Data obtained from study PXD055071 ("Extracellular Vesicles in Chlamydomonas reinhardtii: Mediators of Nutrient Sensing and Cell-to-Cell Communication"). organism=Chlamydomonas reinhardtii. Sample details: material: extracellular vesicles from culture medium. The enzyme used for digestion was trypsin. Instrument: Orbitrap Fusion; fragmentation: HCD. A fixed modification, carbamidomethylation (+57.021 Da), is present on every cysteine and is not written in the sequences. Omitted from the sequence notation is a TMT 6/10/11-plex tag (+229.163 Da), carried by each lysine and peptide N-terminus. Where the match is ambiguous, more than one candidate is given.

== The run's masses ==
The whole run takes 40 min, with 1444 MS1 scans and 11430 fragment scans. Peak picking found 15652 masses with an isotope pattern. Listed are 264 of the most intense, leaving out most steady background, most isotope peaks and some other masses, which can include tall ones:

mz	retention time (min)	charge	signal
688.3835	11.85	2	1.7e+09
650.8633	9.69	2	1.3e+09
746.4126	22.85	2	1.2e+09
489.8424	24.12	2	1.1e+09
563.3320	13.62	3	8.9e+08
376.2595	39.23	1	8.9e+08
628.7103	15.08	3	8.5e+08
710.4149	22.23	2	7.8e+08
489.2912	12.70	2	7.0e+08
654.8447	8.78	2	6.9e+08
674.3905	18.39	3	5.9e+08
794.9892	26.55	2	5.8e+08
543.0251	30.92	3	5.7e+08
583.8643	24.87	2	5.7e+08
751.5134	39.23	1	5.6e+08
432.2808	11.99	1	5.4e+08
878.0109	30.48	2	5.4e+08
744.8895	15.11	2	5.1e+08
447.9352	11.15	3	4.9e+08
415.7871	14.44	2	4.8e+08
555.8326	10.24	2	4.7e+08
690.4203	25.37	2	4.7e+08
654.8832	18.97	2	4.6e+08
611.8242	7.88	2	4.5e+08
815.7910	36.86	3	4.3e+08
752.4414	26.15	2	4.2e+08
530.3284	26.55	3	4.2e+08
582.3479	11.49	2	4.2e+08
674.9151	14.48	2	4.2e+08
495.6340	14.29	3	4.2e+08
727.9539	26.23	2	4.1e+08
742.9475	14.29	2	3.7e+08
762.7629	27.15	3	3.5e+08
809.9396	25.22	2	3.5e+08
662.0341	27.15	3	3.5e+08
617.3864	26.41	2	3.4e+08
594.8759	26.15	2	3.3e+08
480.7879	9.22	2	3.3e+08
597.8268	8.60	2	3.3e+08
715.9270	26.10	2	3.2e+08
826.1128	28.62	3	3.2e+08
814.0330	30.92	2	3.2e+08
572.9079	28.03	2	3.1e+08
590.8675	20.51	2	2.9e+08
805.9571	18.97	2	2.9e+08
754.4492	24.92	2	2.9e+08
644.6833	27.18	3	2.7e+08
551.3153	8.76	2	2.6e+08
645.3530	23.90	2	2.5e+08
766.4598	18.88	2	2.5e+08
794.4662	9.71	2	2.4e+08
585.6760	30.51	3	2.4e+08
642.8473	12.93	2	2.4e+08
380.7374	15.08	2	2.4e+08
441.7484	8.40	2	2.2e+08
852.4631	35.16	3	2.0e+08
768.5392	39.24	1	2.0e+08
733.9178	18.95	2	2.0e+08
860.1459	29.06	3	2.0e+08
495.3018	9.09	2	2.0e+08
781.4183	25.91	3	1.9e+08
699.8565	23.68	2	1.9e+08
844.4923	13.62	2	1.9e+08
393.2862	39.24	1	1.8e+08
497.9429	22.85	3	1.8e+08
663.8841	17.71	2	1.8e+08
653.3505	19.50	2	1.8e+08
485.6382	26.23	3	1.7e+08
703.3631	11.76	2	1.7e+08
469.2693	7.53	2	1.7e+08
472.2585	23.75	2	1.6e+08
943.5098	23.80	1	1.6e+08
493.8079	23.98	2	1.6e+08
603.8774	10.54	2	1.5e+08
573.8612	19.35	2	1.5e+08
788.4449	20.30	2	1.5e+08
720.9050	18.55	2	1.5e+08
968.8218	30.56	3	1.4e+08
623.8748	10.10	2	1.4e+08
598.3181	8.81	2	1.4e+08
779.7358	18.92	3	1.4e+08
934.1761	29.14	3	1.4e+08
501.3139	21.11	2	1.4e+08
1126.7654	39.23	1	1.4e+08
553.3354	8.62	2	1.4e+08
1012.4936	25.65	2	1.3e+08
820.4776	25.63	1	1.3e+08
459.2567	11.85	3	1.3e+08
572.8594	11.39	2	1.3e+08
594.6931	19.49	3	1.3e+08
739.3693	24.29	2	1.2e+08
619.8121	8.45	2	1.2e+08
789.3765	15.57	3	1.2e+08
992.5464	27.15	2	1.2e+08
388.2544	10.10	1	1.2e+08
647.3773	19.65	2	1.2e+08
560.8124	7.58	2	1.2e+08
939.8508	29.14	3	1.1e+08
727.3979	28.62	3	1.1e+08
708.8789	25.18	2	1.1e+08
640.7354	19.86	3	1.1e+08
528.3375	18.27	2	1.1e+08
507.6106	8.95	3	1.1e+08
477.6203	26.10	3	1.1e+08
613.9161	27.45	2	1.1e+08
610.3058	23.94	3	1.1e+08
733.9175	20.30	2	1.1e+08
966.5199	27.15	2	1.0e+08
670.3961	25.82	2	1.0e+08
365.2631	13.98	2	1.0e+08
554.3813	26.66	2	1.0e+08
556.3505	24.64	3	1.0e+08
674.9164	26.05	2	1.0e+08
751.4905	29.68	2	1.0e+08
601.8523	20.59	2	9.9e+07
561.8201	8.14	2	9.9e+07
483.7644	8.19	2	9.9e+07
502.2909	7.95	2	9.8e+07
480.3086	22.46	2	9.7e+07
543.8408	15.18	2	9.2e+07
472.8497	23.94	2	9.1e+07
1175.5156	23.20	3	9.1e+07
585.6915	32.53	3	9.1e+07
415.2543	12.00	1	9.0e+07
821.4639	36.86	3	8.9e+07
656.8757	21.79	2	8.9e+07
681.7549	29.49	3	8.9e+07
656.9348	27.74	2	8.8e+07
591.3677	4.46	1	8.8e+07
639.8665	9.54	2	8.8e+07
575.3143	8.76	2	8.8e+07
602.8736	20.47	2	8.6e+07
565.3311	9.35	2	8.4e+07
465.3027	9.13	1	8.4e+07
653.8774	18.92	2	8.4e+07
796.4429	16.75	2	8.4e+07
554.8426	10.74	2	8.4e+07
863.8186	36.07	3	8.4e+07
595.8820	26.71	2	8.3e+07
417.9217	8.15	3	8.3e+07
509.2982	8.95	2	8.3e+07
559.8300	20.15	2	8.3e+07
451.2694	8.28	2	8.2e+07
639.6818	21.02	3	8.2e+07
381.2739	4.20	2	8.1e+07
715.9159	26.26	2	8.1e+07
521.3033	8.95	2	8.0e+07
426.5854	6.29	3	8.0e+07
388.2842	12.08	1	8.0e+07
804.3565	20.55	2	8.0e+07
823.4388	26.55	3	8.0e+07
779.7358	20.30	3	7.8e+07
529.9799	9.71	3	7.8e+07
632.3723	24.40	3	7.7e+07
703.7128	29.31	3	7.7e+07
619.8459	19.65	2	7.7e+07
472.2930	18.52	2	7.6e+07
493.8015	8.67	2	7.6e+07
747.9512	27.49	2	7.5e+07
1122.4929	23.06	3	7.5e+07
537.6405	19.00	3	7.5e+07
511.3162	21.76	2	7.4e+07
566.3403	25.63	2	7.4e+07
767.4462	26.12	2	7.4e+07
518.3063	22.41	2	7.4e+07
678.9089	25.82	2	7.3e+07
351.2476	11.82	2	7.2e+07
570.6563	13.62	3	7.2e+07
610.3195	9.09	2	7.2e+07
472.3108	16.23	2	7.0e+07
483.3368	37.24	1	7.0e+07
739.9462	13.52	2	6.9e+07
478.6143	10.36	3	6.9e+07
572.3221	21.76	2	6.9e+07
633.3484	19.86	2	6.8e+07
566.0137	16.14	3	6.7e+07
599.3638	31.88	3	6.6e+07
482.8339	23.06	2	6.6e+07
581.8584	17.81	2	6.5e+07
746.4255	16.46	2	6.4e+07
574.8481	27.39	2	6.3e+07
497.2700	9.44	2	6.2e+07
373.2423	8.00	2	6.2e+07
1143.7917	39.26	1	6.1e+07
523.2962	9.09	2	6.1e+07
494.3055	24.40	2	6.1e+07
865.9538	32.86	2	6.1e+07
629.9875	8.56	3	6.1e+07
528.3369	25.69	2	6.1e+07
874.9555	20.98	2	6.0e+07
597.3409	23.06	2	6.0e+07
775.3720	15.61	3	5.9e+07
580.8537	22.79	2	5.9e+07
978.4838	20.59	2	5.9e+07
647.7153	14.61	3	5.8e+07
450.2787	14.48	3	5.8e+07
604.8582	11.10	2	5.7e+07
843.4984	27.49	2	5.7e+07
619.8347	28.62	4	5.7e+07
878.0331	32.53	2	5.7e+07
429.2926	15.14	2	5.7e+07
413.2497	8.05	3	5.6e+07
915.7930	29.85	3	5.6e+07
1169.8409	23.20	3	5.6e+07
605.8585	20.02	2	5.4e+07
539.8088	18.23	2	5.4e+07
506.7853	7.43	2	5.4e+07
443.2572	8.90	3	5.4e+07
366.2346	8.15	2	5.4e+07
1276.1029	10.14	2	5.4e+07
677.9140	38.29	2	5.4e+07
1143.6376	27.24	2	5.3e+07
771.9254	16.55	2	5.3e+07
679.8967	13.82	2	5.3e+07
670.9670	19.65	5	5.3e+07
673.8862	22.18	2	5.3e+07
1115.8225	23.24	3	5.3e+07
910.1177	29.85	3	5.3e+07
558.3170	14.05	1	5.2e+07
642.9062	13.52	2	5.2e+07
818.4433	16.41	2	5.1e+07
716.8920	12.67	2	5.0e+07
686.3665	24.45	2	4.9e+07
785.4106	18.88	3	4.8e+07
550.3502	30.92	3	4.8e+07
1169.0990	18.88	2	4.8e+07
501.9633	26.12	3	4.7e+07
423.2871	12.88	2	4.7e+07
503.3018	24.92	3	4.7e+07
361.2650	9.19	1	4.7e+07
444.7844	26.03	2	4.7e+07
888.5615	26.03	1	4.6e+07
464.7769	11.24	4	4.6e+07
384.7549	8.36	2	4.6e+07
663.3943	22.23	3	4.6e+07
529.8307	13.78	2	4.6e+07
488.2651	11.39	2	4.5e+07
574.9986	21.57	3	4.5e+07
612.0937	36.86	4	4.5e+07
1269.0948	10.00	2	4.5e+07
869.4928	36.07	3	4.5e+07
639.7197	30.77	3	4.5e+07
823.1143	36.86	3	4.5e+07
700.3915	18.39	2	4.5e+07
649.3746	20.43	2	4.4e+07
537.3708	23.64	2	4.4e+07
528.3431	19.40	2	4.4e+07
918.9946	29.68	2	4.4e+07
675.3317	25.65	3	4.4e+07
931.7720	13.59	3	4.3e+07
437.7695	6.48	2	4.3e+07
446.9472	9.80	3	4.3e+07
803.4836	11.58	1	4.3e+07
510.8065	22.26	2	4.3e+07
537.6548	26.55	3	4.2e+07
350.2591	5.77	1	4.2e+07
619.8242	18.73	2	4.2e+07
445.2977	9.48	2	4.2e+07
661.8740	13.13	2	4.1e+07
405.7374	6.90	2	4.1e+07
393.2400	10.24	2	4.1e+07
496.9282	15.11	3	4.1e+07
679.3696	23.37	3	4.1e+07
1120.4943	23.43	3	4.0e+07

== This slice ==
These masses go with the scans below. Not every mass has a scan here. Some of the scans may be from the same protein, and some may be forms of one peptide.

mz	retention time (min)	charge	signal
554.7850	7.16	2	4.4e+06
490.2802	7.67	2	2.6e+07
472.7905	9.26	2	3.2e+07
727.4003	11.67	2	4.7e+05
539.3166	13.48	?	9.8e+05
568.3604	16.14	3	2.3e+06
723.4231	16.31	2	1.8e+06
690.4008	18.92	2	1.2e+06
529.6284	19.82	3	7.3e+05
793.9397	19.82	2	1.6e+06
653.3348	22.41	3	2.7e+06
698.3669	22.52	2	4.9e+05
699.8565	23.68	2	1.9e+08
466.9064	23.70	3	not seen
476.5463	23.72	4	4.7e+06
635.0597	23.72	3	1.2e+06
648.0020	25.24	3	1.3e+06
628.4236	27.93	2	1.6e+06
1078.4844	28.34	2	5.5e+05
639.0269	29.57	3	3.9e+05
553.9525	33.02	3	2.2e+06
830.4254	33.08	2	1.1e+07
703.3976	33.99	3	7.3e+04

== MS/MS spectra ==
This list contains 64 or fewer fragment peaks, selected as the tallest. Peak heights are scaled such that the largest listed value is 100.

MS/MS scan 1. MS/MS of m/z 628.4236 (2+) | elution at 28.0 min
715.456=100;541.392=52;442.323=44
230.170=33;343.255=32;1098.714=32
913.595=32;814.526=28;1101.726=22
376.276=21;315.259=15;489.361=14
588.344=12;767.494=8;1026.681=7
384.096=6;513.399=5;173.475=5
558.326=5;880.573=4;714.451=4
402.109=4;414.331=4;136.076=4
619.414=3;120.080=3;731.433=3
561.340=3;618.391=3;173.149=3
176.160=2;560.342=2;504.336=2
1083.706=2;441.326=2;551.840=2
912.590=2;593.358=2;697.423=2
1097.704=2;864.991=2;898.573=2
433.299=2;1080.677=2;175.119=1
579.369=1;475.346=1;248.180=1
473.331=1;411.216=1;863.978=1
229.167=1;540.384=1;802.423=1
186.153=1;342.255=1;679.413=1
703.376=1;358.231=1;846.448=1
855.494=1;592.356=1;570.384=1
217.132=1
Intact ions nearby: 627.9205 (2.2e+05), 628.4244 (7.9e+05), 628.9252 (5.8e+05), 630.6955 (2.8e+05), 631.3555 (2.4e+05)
Proposed peptide: IVVPELK [0.95]
What each peak is: 230.170 tag ion, 315.259 a1, 343.255 b1, 358.231 y4^2+, 376.276 y1, 414.331 a2, 442.323 b2, 489.361 y2, 513.399 a3, 541.392 b3, 619.414 prec-18^2+, 715.456 y4, 767.494 b5, 814.526 y5, 880.573 b6, 913.595 y6

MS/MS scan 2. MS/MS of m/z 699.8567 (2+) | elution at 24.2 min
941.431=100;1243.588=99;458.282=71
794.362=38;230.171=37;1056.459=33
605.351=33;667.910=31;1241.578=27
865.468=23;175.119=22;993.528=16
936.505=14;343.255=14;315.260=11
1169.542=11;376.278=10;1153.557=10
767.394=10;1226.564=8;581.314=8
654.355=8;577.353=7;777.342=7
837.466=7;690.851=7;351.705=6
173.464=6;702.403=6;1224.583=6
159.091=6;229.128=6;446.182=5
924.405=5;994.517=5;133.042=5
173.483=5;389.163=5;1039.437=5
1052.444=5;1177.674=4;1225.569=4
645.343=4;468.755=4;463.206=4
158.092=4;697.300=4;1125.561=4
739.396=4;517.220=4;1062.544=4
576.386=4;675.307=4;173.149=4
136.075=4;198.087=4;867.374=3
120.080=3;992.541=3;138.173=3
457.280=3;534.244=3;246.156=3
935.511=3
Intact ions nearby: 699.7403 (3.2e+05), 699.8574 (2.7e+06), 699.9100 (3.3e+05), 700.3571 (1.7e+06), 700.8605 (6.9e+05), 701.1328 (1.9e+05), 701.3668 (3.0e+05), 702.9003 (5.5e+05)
Proposed peptide: LDFPYAGCAR [0.99]
What each peak is: 120.080 imm F, 133.042 imm C(cam), 136.075 imm Y, 158.092 y1-17, 175.119 y1, 229.128 y2-17, 230.171 tag ion, 246.156 y2, 315.260 a1, 343.255 b1, 389.163 y3-17, 446.182 y4-17, 458.282 b2, 463.206 y4, 517.220 y5-17, 534.244 y5, 577.353 a3, 605.351 b3, 690.851 prec-18^2+, 702.403 b4, 777.342 y7-17, 794.362 y7, 837.466 a5, 865.468 b5, 924.405 y8-17, 936.505 b6, 941.431 y8, 993.528 b7, 1039.437 y9-17, 1056.459 y9, 1125.561 a8, 1153.557 b8, 1224.583 b9

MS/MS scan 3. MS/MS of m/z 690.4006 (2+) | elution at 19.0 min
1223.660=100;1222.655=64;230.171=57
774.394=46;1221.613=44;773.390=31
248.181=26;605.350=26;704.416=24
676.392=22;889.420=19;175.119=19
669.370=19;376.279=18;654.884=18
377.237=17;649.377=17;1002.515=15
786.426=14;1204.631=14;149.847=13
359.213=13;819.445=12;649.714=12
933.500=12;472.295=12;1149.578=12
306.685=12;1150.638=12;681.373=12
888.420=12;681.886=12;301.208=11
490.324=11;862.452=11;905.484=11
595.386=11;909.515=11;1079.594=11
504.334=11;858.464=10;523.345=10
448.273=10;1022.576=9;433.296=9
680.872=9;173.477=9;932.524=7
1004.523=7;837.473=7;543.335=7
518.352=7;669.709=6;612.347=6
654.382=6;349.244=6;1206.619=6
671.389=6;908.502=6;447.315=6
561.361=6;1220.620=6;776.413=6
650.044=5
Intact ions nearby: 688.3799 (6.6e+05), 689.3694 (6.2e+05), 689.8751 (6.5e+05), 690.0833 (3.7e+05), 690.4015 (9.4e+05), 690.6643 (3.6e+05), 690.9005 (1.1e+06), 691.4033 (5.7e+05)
Proposed peptide: AFIDGEAAK [0.99]
What each peak is: 230.171 tag ion, 301.208 b1, 376.279 y1, 447.315 y2, 448.273 b2, 518.352 y3, 561.361 b3, 676.392 b4, 681.886 prec-17^2+, 704.416 y5, 819.445 y6, 862.452 b6, 932.524 y7, 933.500 b7, 1004.523 b8, 1079.594 y8

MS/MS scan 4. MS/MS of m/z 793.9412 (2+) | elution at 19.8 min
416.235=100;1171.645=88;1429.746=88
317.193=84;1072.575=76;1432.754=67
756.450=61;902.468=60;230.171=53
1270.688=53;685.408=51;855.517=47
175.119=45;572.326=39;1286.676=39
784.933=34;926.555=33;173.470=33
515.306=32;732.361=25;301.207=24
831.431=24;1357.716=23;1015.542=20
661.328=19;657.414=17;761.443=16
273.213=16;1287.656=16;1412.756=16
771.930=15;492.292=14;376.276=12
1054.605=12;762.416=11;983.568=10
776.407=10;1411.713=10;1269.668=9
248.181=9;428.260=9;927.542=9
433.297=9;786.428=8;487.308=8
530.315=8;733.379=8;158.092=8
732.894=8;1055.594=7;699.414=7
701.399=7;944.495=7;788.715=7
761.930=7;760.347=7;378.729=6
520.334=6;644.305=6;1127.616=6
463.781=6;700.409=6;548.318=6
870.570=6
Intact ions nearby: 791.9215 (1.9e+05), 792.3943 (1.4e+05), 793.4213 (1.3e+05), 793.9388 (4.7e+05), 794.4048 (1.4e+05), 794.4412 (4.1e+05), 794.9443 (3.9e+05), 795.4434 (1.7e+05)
Proposed peptide: ADVGIAVAGATDAAR [0.99]
What each peak is: 158.092 y1-17, 175.119 y1, 230.171 tag ion, 273.213 a1, 301.207 b1, 317.193 y3, 416.235 b2, 487.308 a3, 515.306 b3, 572.326 b4, 644.305 y7-17, 657.414 a5, 661.328 y7, 685.408 b5, 732.361 y8, 756.450 b6, 784.933 prec-18^2+, 831.431 y9, 855.517 b7, 902.468 y10, 926.555 b8, 983.568 b9, 1015.542 y11, 1054.605 b10, 1072.575 y12, 1171.645 y13, 1270.688 b12, 1286.676 y14, 1412.756 b14

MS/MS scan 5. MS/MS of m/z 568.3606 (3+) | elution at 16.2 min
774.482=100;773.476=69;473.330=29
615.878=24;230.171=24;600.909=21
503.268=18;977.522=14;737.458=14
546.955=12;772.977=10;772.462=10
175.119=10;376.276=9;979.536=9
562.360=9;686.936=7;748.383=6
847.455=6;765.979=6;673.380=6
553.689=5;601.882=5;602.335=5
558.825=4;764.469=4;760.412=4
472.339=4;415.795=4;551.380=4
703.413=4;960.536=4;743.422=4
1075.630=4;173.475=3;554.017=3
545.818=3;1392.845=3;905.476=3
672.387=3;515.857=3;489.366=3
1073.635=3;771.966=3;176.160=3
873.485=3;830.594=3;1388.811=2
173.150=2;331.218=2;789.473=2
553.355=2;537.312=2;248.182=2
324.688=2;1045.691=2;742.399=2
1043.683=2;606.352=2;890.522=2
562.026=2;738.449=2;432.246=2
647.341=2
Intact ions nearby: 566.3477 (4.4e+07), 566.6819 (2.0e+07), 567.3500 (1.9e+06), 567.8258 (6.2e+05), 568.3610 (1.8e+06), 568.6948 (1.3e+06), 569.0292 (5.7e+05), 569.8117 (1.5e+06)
Proposed peptide: TGDVASLKPK [0.99]
What each peak is: 230.171 tag ion, 331.218 b1, 376.276 y1, 415.795 y3^2+, 472.339 y4^2+, 473.330 y2, 503.268 b3, 515.857 y5^2+, 551.380 y6^2+, 562.360 prec-18^3+, 600.909 y7^2+, 602.335 b4, 615.878 b8^2+, 673.380 b5, 686.936 y9^2+, 742.399 b6-18, 760.412 b6, 830.594 y3, 873.485 b7

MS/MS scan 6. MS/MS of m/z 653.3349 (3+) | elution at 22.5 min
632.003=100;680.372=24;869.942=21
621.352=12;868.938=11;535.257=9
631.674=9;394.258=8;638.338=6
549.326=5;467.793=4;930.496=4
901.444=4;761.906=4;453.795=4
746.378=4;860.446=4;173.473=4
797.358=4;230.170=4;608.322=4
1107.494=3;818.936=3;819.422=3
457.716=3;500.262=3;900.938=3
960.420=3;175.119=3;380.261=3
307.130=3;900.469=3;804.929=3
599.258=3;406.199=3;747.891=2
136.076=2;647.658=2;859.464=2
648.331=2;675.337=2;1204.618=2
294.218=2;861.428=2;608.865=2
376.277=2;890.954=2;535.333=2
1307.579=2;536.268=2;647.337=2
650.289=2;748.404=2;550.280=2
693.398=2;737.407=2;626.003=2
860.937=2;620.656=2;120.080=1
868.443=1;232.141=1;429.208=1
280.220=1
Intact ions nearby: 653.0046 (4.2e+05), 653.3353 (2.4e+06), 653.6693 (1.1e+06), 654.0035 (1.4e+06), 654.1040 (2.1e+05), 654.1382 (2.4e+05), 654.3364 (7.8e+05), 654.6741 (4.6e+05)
Proposed peptide: KAEFYFDYNM(+15.99)R [0.99]
What each peak is: 120.080 imm F, 136.076 imm Y, 175.119 y1, 230.170 tag ion, 294.218 b1^2+, 394.258 b3^2+, 467.793 b4^2+, 549.326 b5^2+, 599.258 y4, 632.003 prec-64^3+, 647.337 prec-18^3+, 647.658 prec-17^3+, 650.289 y5-64, 680.372 b7^2+, 761.906 b8^2+, 797.358 y6-64, 818.936 b9^2+, 960.420 y7-64, 1107.494 y8-64, 1307.579 y10-64

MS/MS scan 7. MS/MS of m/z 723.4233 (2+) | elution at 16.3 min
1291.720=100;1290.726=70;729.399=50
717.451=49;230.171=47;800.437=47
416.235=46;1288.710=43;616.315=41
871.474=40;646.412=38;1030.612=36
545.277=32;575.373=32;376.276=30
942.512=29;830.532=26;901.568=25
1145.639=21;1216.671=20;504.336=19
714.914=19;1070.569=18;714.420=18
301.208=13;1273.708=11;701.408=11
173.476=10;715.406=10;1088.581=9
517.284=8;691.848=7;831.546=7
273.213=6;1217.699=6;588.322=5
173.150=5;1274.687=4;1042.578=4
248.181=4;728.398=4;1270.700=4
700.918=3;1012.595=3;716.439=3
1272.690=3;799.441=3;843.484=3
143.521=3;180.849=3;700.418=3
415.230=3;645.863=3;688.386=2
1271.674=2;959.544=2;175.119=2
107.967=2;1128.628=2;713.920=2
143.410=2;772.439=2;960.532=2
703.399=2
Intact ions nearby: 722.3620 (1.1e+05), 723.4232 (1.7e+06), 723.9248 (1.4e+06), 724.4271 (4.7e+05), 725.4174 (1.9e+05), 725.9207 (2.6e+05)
Proposed peptide: AIEDAAAAGAK [0.75]
What each peak is: 230.171 tag ion, 273.213 a1, 301.208 b1, 376.276 y1, 504.336 y3, 575.373 y4, 646.412 y5, 700.418 y6-17, 701.408 a5, 714.420 prec-18^2+, 714.914 prec-17^2+, 717.451 y6, 729.399 b5, 772.439 a6, 800.437 b6, 843.484 a7, 871.474 b7, 942.512 b8, 1042.578 a10, 1070.569 b10, 1145.639 y10

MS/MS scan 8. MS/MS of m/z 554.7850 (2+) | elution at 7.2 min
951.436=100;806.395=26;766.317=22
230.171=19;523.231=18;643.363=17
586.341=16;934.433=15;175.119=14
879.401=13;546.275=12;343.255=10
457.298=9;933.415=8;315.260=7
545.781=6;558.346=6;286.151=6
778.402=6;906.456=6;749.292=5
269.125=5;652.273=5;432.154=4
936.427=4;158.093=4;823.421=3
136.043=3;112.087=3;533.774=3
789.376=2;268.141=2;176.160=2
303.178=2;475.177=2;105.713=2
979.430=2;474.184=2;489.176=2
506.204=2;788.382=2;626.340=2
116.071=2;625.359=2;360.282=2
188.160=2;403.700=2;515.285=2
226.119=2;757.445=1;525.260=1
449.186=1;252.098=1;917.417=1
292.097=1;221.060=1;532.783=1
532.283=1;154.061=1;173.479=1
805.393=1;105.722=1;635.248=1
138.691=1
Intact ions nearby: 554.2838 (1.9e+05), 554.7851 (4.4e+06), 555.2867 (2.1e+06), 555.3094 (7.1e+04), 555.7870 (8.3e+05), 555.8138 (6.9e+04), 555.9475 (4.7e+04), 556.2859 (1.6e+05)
Proposed peptide: LNEGM(+31.99)QR [0.90]
What each peak is: 112.087 imm R-17, 158.093 y1-17, 175.119 y1, 221.060 int. GM(+31.99), 230.171 tag ion, 286.151 y2-17, 292.097 int. M(+31.99)Q, 303.178 y2, 315.260 a1, 343.255 b1, 449.186 y3-17, 457.298 b2, 506.204 y4-17, 523.231 y4, 545.781 prec-18^2+, 546.275 prec-17^2+, 558.346 a3, 586.341 b3, 626.340 b4-17, 635.248 y5-17, 643.363 b4, 652.273 y5, 749.292 y6-17, 766.317 y6, 778.402 a5, 788.382 b5-18, 806.395 b5

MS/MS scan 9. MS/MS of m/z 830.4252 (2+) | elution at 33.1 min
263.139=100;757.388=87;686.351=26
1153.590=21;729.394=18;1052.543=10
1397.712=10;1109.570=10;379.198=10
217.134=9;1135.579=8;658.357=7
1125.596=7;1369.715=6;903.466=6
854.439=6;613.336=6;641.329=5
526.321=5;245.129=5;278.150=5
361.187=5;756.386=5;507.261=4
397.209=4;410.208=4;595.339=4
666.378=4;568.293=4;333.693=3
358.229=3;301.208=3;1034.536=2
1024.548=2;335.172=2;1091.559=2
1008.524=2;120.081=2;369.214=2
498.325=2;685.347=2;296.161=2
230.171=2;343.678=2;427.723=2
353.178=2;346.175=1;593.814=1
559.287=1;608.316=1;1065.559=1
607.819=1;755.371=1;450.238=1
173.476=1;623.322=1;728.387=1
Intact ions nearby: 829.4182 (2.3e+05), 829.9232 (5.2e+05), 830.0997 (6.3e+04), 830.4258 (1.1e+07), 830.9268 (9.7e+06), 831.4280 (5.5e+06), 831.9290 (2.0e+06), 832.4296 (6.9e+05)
Proposed peptide: AGPACAPPTTPFPF [0.99]
What each peak is: 120.081 imm F, 230.171 tag ion, 245.129 y2-18, 263.139 y2, 278.150 int. PPT-18, 296.161 int. PPT, 301.208 b1, 346.175 int. TPF, 358.229 b2, 397.209 int. PPTT, 410.208 y3, 498.325 a4, 507.261 y4, 526.321 b4, 641.329 int. PPTTPF, 658.357 a5, 686.351 b5, 729.394 a6, 757.388 b6, 854.439 b7, 903.466 y8, 1024.548 a9, 1034.536 b9-18, 1052.543 b9, 1125.596 a10, 1135.579 b10-18, 1153.590 b10, 1369.715 a12, 1397.712 b12

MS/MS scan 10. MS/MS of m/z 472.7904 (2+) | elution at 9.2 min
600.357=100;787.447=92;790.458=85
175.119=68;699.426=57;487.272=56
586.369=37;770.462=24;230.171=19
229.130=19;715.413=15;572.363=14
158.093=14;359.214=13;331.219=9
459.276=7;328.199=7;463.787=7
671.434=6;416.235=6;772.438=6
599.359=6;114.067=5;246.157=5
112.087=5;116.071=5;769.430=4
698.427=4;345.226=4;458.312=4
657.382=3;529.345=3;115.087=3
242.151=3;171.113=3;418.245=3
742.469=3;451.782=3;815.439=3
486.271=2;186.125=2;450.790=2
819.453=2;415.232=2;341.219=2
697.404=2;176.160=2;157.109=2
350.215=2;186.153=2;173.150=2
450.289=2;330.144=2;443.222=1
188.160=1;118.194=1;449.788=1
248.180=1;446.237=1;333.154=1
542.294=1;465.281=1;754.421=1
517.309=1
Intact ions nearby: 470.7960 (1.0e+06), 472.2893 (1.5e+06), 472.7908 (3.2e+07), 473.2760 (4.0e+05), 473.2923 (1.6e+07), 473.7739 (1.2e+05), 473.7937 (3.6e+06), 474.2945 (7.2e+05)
Proposed peptide: EGAIVAR [0.85]; else EGALVAR [0.05]
Mass alone cannot separate the I and L versions.
What each peak is for the first candidate: 112.087 imm R-17, 157.109 y1-18, 158.093 y1-17, 171.113 int. VA, 175.119 y1, 229.130 y2-17, 230.171 tag ion, 242.151 int. GAI, 246.157 y2, 328.199 y3-17, 331.219 a1, 341.219 int. GAIV, 345.226 y3, 359.214 b1, 416.235 b2, 458.312 y4, 459.276 a3, 463.787 prec-18^2+, 487.272 b3, 529.345 y5, 572.363 a4, 586.369 y6, 600.357 b4, 671.434 a5, 699.426 b5, 742.469 a6, 770.462 b6

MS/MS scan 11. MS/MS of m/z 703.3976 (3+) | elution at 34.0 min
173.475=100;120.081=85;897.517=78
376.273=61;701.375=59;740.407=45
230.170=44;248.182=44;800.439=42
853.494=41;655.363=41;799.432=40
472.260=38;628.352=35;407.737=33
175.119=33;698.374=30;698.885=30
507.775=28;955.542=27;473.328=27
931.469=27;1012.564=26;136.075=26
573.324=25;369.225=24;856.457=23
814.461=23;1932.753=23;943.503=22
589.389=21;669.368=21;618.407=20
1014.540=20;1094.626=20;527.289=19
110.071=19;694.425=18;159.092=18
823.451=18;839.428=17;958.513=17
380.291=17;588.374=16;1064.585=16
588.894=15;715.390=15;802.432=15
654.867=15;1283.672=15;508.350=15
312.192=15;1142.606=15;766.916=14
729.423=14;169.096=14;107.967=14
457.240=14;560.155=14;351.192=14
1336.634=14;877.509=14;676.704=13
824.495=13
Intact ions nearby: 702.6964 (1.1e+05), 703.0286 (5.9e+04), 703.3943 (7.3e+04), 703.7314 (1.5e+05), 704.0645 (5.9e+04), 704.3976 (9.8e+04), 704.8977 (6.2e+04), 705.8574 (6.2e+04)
Proposed peptide: NSAAQLEAQLLAAAASPPR [0.99]
What each peak is: 175.119 y1, 230.170 tag ion, 369.225 y3, 527.289 y5, 573.324 b4, 669.368 y7, 701.375 b5, 740.407 y8, 814.461 b6, 853.494 y9, 943.503 b7, 1014.540 b8, 1094.626 y11, 1142.606 b9

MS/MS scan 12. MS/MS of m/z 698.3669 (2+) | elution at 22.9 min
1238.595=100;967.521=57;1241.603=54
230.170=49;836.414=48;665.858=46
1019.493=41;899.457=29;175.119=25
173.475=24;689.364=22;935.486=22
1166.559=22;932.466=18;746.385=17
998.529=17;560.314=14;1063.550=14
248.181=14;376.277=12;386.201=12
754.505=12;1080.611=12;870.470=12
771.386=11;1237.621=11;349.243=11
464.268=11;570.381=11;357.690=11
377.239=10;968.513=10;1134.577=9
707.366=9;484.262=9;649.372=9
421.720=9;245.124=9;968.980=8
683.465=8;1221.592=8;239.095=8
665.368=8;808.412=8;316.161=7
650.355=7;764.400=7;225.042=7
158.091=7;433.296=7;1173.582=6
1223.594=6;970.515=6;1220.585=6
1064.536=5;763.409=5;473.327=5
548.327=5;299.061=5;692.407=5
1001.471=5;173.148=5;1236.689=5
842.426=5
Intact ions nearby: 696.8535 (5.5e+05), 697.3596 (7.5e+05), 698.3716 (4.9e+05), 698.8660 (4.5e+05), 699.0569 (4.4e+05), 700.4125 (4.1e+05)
Proposed peptide: FSWGEVQASR [0.99]
What each peak is: 158.091 y1-17, 175.119 y1, 230.170 tag ion, 245.124 y2-17, 316.161 y3-17, 349.243 a1, 377.239 b1, 386.201 int. VQAS, 464.268 b2, 560.314 y5, 650.355 b3, 689.364 y6, 707.366 b4, 746.385 y7, 836.414 b5, 932.466 y8, 935.486 b6, 1001.471 y9-18, 1019.493 y9, 1063.550 b7, 1134.577 b8, 1221.592 b9

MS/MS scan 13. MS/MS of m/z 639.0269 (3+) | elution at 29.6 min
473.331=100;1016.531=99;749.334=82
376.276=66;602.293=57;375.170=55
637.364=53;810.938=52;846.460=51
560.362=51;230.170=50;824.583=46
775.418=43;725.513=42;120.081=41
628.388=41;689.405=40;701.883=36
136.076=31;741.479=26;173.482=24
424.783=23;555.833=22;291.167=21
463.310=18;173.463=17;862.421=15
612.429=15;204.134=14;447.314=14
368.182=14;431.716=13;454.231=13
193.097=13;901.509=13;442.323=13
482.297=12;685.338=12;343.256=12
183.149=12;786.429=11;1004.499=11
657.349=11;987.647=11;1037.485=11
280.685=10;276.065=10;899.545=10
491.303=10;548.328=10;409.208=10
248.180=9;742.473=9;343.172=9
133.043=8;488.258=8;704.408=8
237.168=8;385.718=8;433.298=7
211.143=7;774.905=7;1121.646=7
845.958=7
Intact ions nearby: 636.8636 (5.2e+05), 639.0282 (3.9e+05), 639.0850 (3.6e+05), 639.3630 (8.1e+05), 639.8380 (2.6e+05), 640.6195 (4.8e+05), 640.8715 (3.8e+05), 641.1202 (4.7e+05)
Proposed peptide: LVGELCDPLSEPK [0.95]
What each peak is: 133.043 imm C(cam), 230.170 tag ion, 237.168 y2^2+, 343.256 b1, 376.276 y1, 442.323 b2, 473.331 y2, 628.388 b4, 689.405 y4, 741.479 b5, 899.545 y6, 901.509 b6, 1016.531 b7

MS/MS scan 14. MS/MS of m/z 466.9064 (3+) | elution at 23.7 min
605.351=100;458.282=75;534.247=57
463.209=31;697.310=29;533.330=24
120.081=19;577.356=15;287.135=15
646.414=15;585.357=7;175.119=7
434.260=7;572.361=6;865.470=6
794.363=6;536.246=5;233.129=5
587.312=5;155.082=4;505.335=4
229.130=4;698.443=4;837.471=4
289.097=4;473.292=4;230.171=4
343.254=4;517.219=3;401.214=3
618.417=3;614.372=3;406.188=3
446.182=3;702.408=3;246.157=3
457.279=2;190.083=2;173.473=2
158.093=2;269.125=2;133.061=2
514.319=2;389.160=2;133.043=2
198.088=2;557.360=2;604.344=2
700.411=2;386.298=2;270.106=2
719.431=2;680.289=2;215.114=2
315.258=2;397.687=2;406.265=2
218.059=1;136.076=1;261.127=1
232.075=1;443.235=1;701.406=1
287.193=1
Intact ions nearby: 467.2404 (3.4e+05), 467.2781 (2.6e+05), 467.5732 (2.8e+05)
The same neutral mass as scan 2, in a different charge state. Recurring here: scan 2's b3, b4, b5, y1, y2, y4, y5 and y7.
Proposed peptide: LDFPYAGCAR [0.99]
What each peak is: 120.081 imm F, 133.043 imm C(cam), 136.076 imm Y, 158.093 y1-17, 175.119 y1, 218.059 int. GC, 229.130 y2-17, 230.171 tag ion, 232.075 int. CA, 246.157 y2, 289.097 int. AGC, 315.258 a1, 343.254 b1, 389.160 y3-17, 397.687 y7^2+, 406.188 y3, 446.182 y4-17, 458.282 b2, 463.209 y4, 517.219 y5-17, 534.247 y5, 577.356 a3, 605.351 b3, 680.289 y6-17, 697.310 y6, 702.408 b4, 794.363 y7, 837.471 a5, 865.470 b5

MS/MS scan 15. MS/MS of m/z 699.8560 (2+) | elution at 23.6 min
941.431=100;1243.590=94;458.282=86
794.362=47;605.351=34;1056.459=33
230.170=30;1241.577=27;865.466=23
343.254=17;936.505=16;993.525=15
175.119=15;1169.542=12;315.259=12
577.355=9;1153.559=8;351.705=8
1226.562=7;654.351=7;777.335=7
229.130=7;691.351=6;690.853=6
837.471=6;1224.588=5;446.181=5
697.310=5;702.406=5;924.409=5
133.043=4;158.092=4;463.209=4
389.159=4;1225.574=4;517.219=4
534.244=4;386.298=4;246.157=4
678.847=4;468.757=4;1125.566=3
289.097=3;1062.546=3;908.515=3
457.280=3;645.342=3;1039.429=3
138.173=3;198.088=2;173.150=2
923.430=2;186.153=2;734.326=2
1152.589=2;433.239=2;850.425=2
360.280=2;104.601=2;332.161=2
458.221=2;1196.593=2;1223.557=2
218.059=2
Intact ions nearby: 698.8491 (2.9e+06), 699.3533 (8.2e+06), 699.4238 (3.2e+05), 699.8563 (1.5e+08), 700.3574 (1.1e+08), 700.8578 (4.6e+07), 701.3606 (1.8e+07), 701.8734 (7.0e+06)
Same neutral mass as scan 14, in a different charge state and at about the same time. The peaks in common include scan 14's b4, b5, y1, y2, y4, y5, y6 and y7.
Proposed peptide: LDFPYAGCAR [0.99]
What each peak is: 133.043 imm C(cam), 158.092 y1-17, 175.119 y1, 218.059 int. GC, 229.130 y2-17, 230.170 tag ion, 246.157 y2, 289.097 int. AGC, 315.259 a1, 332.161 int. PYA, 343.254 b1, 389.159 y3-17, 446.181 y4-17, 458.282 b2, 463.209 y4, 517.219 y5-17, 534.244 y5, 577.355 a3, 605.351 b3, 690.853 prec-18^2+, 691.351 prec-18^2+ 13C, 697.310 y6, 702.406 b4, 777.335 y7-17, 794.362 y7, 837.471 a5, 865.466 b5, 908.515 a6, 924.409 y8-17, 936.505 b6, 941.431 y8, 993.525 b7, 1039.429 y9-17, 1056.459 y9, 1125.566 a8, 1153.559 b8, 1196.593 a9, 1224.588 b9

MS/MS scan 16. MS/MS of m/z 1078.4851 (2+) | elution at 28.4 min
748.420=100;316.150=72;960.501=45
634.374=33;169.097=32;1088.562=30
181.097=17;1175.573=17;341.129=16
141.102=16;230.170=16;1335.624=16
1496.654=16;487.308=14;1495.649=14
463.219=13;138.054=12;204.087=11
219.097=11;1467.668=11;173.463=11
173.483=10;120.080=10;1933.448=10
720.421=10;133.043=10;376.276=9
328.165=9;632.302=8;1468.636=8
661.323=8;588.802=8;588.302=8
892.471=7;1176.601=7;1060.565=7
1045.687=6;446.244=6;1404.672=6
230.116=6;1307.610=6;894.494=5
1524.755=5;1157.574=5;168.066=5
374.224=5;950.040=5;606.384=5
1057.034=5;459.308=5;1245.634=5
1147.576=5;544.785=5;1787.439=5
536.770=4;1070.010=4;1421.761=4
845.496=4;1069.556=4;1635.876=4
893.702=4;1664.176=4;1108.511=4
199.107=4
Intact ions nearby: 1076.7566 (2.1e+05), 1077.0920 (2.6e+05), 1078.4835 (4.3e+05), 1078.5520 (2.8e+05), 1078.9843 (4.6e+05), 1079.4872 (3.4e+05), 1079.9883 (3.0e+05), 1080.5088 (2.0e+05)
Proposed peptide: GSLFNPDQSCCPTFPAE [0.99]
What each peak is: 120.080 imm F, 133.043 imm C(cam), 141.102 int. PA-28, 169.097 int. PA, 181.097 int. PT-18, 199.107 int. PT, 219.097 y2, 230.170 tag ion, 316.150 y3, 374.224 b2, 459.308 a3, 463.219 y4, 487.308 b3, 606.384 a4, 634.374 b4, 661.323 y6, 720.421 a5, 748.420 b5, 960.501 b7, 1060.565 a8, 1088.562 b8, 1157.574 b9-18, 1335.624 b10, 1495.649 b11, 1496.654 b11 13C

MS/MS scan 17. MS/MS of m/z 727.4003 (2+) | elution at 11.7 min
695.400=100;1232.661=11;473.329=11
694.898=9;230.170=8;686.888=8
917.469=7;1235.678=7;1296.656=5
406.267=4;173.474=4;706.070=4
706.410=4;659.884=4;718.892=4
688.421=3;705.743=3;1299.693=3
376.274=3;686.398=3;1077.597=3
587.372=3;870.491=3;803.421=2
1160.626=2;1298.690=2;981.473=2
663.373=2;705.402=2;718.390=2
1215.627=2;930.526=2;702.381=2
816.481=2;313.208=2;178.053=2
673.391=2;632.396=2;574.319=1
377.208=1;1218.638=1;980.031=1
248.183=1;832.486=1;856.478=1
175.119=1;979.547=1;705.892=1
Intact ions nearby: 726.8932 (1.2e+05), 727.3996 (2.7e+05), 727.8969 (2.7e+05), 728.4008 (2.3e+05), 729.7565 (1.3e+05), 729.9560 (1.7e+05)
Proposed peptide: M(+15.99)FNQTNPK [0.90]
What each peak is: 230.170 tag ion, 376.274 y1, 377.208 b1, 473.329 y2, 574.319 b3-64, 587.372 y3, 688.421 y4, 695.400 prec-64^2+, 702.381 b4-64, 718.390 prec-18^2+, 718.892 prec-17^2+, 816.481 y5, 917.469 b6-64, 930.526 y6, 981.473 b6, 1077.597 y7

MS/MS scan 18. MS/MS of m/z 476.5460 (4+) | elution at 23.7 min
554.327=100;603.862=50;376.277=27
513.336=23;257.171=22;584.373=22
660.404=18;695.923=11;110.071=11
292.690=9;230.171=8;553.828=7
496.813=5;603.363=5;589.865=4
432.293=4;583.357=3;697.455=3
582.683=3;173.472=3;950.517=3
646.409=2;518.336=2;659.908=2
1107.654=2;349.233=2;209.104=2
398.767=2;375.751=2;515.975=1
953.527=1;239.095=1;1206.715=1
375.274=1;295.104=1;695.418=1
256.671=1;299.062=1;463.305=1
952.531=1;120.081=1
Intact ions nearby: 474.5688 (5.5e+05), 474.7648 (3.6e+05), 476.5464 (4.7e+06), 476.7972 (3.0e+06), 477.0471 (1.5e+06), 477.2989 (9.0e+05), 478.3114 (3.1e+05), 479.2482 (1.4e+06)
Proposed peptide: KYLEDVIAHK [0.99]
What each peak is: 110.071 imm H, 209.104 int. AH, 230.171 tag ion, 257.171 y2^2+, 292.690 y3^2+, 349.233 y4^2+, 375.751 b2^2+, 376.277 y1, 398.767 y5^2+, 432.293 b3^2+, 496.813 b4^2+, 513.336 y2, 554.327 b5^2+, 584.373 y3, 603.862 b6^2+, 660.404 b7^2+, 695.923 b8^2+, 697.455 y4, 1107.654 b5, 1206.715 b6

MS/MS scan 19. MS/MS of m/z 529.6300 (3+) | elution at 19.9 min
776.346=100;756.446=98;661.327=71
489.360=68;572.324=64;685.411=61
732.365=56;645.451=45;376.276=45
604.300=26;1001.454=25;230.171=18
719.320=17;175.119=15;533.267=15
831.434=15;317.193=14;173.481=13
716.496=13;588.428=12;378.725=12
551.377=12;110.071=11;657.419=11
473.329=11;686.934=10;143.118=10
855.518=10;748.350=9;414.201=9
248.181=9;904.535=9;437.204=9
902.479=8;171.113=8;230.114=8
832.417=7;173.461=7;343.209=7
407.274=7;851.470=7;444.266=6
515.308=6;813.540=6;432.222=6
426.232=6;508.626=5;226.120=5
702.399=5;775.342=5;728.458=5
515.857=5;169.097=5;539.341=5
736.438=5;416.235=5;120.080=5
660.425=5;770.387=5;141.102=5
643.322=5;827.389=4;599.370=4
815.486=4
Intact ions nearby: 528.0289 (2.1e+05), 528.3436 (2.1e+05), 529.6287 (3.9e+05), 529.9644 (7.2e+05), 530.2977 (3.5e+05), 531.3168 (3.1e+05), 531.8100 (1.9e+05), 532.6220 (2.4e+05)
The same neutral mass as scan 4, in a different charge state and at about the same time. Shared peaks include that scan's b6, b7, y1, y3, y7, y8, y9 and y10.
Proposed peptide: ADVGIAVAGATDAAR [0.99]
What each peak is: 143.118 int. GI-28, 171.113 int. GI, 175.119 y1, 230.114 int. GAT, 230.171 tag ion, 317.193 y3, 416.235 b2, 432.222 y4, 515.308 b3, 533.267 y5, 572.324 b4, 604.300 y6, 643.322 y7-18, 657.419 a5, 661.327 y7, 685.411 b5, 732.365 y8, 756.446 b6, 831.434 y9, 855.518 b7, 902.479 y10

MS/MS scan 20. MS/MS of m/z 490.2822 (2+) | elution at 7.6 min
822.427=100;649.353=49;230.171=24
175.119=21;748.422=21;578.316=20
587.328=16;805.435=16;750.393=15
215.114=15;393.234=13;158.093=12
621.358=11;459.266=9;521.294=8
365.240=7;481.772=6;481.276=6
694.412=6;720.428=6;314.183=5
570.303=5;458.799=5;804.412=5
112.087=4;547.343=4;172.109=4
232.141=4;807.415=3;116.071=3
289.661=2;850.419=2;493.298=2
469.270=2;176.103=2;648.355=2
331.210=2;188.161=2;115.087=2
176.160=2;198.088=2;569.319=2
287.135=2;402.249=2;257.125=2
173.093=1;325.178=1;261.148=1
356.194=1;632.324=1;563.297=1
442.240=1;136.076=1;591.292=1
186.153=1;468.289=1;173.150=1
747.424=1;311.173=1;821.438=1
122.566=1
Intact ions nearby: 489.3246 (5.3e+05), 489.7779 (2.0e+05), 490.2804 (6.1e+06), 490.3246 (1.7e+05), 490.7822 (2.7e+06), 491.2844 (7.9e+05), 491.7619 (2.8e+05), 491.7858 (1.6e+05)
Proposed peptide: YQGAVGR [0.99]
What each peak is: 112.087 imm R-17, 136.076 imm Y, 158.093 y1-17, 175.119 y1, 215.114 y2-17, 230.171 tag ion, 232.141 y2, 257.125 int. QGA, 314.183 y3-17, 331.210 y3, 356.194 int. QGAV, 365.240 a1, 393.234 b1, 402.249 y4, 442.240 y5-17, 459.266 y5, 481.276 prec-18^2+, 481.772 prec-17^2+, 493.298 a2, 521.294 b2, 570.303 y6-17, 578.316 b3, 587.328 y6, 621.358 a4, 632.324 b4-17, 649.353 b4, 720.428 a5, 748.422 b5

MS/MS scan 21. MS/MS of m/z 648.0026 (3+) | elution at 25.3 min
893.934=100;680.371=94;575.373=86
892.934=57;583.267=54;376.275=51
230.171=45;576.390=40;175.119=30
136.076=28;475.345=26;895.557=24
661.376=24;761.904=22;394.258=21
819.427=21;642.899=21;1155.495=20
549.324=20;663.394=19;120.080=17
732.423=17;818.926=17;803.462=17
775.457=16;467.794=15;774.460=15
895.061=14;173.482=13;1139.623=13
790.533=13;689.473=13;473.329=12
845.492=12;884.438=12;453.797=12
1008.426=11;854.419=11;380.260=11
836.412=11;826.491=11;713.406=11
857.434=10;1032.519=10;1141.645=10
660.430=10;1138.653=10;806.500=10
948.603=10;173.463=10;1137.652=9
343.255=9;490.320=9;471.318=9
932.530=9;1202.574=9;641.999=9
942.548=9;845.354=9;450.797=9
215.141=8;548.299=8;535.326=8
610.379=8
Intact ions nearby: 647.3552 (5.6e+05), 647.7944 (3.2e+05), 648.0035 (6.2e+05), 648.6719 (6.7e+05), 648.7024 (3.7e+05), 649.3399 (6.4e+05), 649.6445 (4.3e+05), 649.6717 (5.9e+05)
Compared with scan 6, this peptide measures about 16.00 Da lighter. Recurring here: that scan's b3^2+, b4^2+, b5^2+, b7^2+, b8^2+, b9^2+ and y1. Moved by the same mass: scan 6's y4 to 583.267.
Proposed peptide: KAEFYFDYNMR [0.99]
What each peak is: 120.080 imm F, 136.076 imm Y, 175.119 y1, 230.171 tag ion, 394.258 b3^2+, 467.794 b4^2+, 549.324 b5^2+, 583.267 y4, 641.999 prec-18^3+, 680.371 b7^2+, 761.904 b8^2+, 818.926 b9^2+, 819.427 b9^2+ 13C, 845.354 y6, 884.438 b10^2+, 1008.426 y7, 1155.495 y8

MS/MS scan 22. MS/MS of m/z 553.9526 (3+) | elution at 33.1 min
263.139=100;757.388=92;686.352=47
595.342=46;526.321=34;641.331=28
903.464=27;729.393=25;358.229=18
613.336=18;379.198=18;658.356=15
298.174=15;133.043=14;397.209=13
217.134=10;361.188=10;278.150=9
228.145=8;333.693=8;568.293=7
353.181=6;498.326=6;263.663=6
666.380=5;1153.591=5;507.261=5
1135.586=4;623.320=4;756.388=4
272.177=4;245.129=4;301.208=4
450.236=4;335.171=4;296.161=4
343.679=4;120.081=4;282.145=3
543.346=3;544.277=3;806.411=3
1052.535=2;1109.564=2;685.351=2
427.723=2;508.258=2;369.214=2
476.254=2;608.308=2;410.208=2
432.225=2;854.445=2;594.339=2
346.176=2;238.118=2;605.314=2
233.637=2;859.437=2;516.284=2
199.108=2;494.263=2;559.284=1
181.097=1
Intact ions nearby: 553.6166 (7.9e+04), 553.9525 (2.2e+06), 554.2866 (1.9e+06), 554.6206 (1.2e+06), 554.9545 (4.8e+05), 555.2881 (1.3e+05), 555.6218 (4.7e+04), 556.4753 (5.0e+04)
Same neutral mass as scan 9, in a different charge state and at about the same time. The peaks in common include that scan's b6, b7, b9, b10, y2, y3, y4 and y8.
Proposed peptide: AGPACAPPTTPFPF [0.99]
What each peak is: 120.081 imm F, 133.043 imm C(cam), 181.097 int. PT-18, 199.108 int. PT, 245.129 y2-18, 263.139 y2, 278.150 int. PPT-18, 296.161 int. PPT, 301.208 b1, 346.176 int. TPF, 358.229 b2, 397.209 int. PPTT, 410.208 y3, 494.263 int. PPTTP, 498.326 a4, 507.261 y4, 526.321 b4, 544.277 int. PTTPF, 608.308 y5, 641.331 int. PPTTPF, 658.356 a5, 686.352 b5, 729.393 a6, 757.388 b6, 806.411 y7, 854.445 b7, 903.464 y8, 1052.535 b9, 1135.586 b10-18, 1153.591 b10

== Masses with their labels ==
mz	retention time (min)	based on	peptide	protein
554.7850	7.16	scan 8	LNEGM(+31.99)QR	PMA2
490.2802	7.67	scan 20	YQGAVGR	Uncharacterized protein (A8HS59)
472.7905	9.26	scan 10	EGAIVAR	PMA2
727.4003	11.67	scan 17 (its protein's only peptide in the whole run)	M(+15.99)FNQTNPK	Uncharacterized protein (A0A2K3E5W8) (rests on one peptide)
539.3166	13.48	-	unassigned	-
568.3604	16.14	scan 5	TGDVASLKPK	Pherophorin domain-containing protein (A0A2K3DT03)
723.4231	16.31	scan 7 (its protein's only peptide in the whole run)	AIEDAAAAGAK (uncertain)	CN hydrolase domain-containing protein (A0A2K3D7T0), if the peptide is right (rests on one peptide)
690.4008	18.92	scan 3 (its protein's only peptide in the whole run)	AFIDGEAAK	Uncharacterized protein (A0A2K3DCZ6) (rests on one peptide)
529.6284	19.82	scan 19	ADVGIAVAGATDAAR	PMA2
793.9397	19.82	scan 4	ADVGIAVAGATDAAR	PMA2
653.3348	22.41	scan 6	KAEFYFDYNM(+15.99)R	Pherophorin domain-containing protein (A0A2K3DT03)
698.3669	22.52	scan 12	FSWGEVQASR	Peptidase M14 domain-containing protein (A0A2K3DRJ1)
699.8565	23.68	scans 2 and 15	LDFPYAGCAR	Pherophorin domain-containing protein (A0A2K3DT03)
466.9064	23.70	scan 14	LDFPYAGCAR	Pherophorin domain-containing protein (A0A2K3DT03)
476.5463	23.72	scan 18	KYLEDVIAHK	Uncharacterized protein (A8HS59)
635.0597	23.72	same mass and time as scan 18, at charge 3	KYLEDVIAHK	Uncharacterized protein (A8HS59)
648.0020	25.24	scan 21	KAEFYFDYNMR	Pherophorin domain-containing protein (A0A2K3DT03)
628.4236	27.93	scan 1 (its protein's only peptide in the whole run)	IVVPELK	PUM-HD domain-containing protein (A0A2K3D4N6) (rests on one peptide)
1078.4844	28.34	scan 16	GSLFNPDQSCCPTFPAE	Pherophorin domain-containing protein (A0A2K3DT03)
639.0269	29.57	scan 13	LVGELCDPLSEPK	Peptidase M14 domain-containing protein (A0A2K3DRJ1)
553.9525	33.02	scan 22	AGPACAPPTTPFPF	Pherophorin domain-containing protein (A0A2K3DT03)
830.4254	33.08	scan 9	AGPACAPPTTPFPF	Pherophorin domain-containing protein (A0A2K3DT03)
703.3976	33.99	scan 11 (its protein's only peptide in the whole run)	NSAAQLEAQLLAAAASPPR	Uncharacterized protein (A0A2K3DRA4) (rests on one peptide)

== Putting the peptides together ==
- Scans 2, 5, 6, 9, 14, 15, 16, 21 and 22: 5 peptides of Pherophorin domain-containing protein (CHLRE_05g238650v5, A0A2K3DT03). These scans cover residues 37-46, 398-411, 460-470, 509-518 and 542-558 of its 558 residues.
- Scans 4, 8, 10 and 19: 3 peptides of Plasma membrane ATPase (PMA2, Q93Z22). These scans cover residues 325-331, 618-632 and 1056-1062 of its 1081 residues.
- Scans 12 and 13: 2 peptides of Peptidase M14 domain-containing protein (CHLRE_06g309450v5, A0A2K3DRJ1). These scans cover residues 244-256 and 415-424 of its 631 residues.
- Scans 18 and 20: 2 peptides of Uncharacterized protein (CHLRE_13g568900v5, A8HS59). These scans cover residues 46-55 and 63-69 of its 186 residues.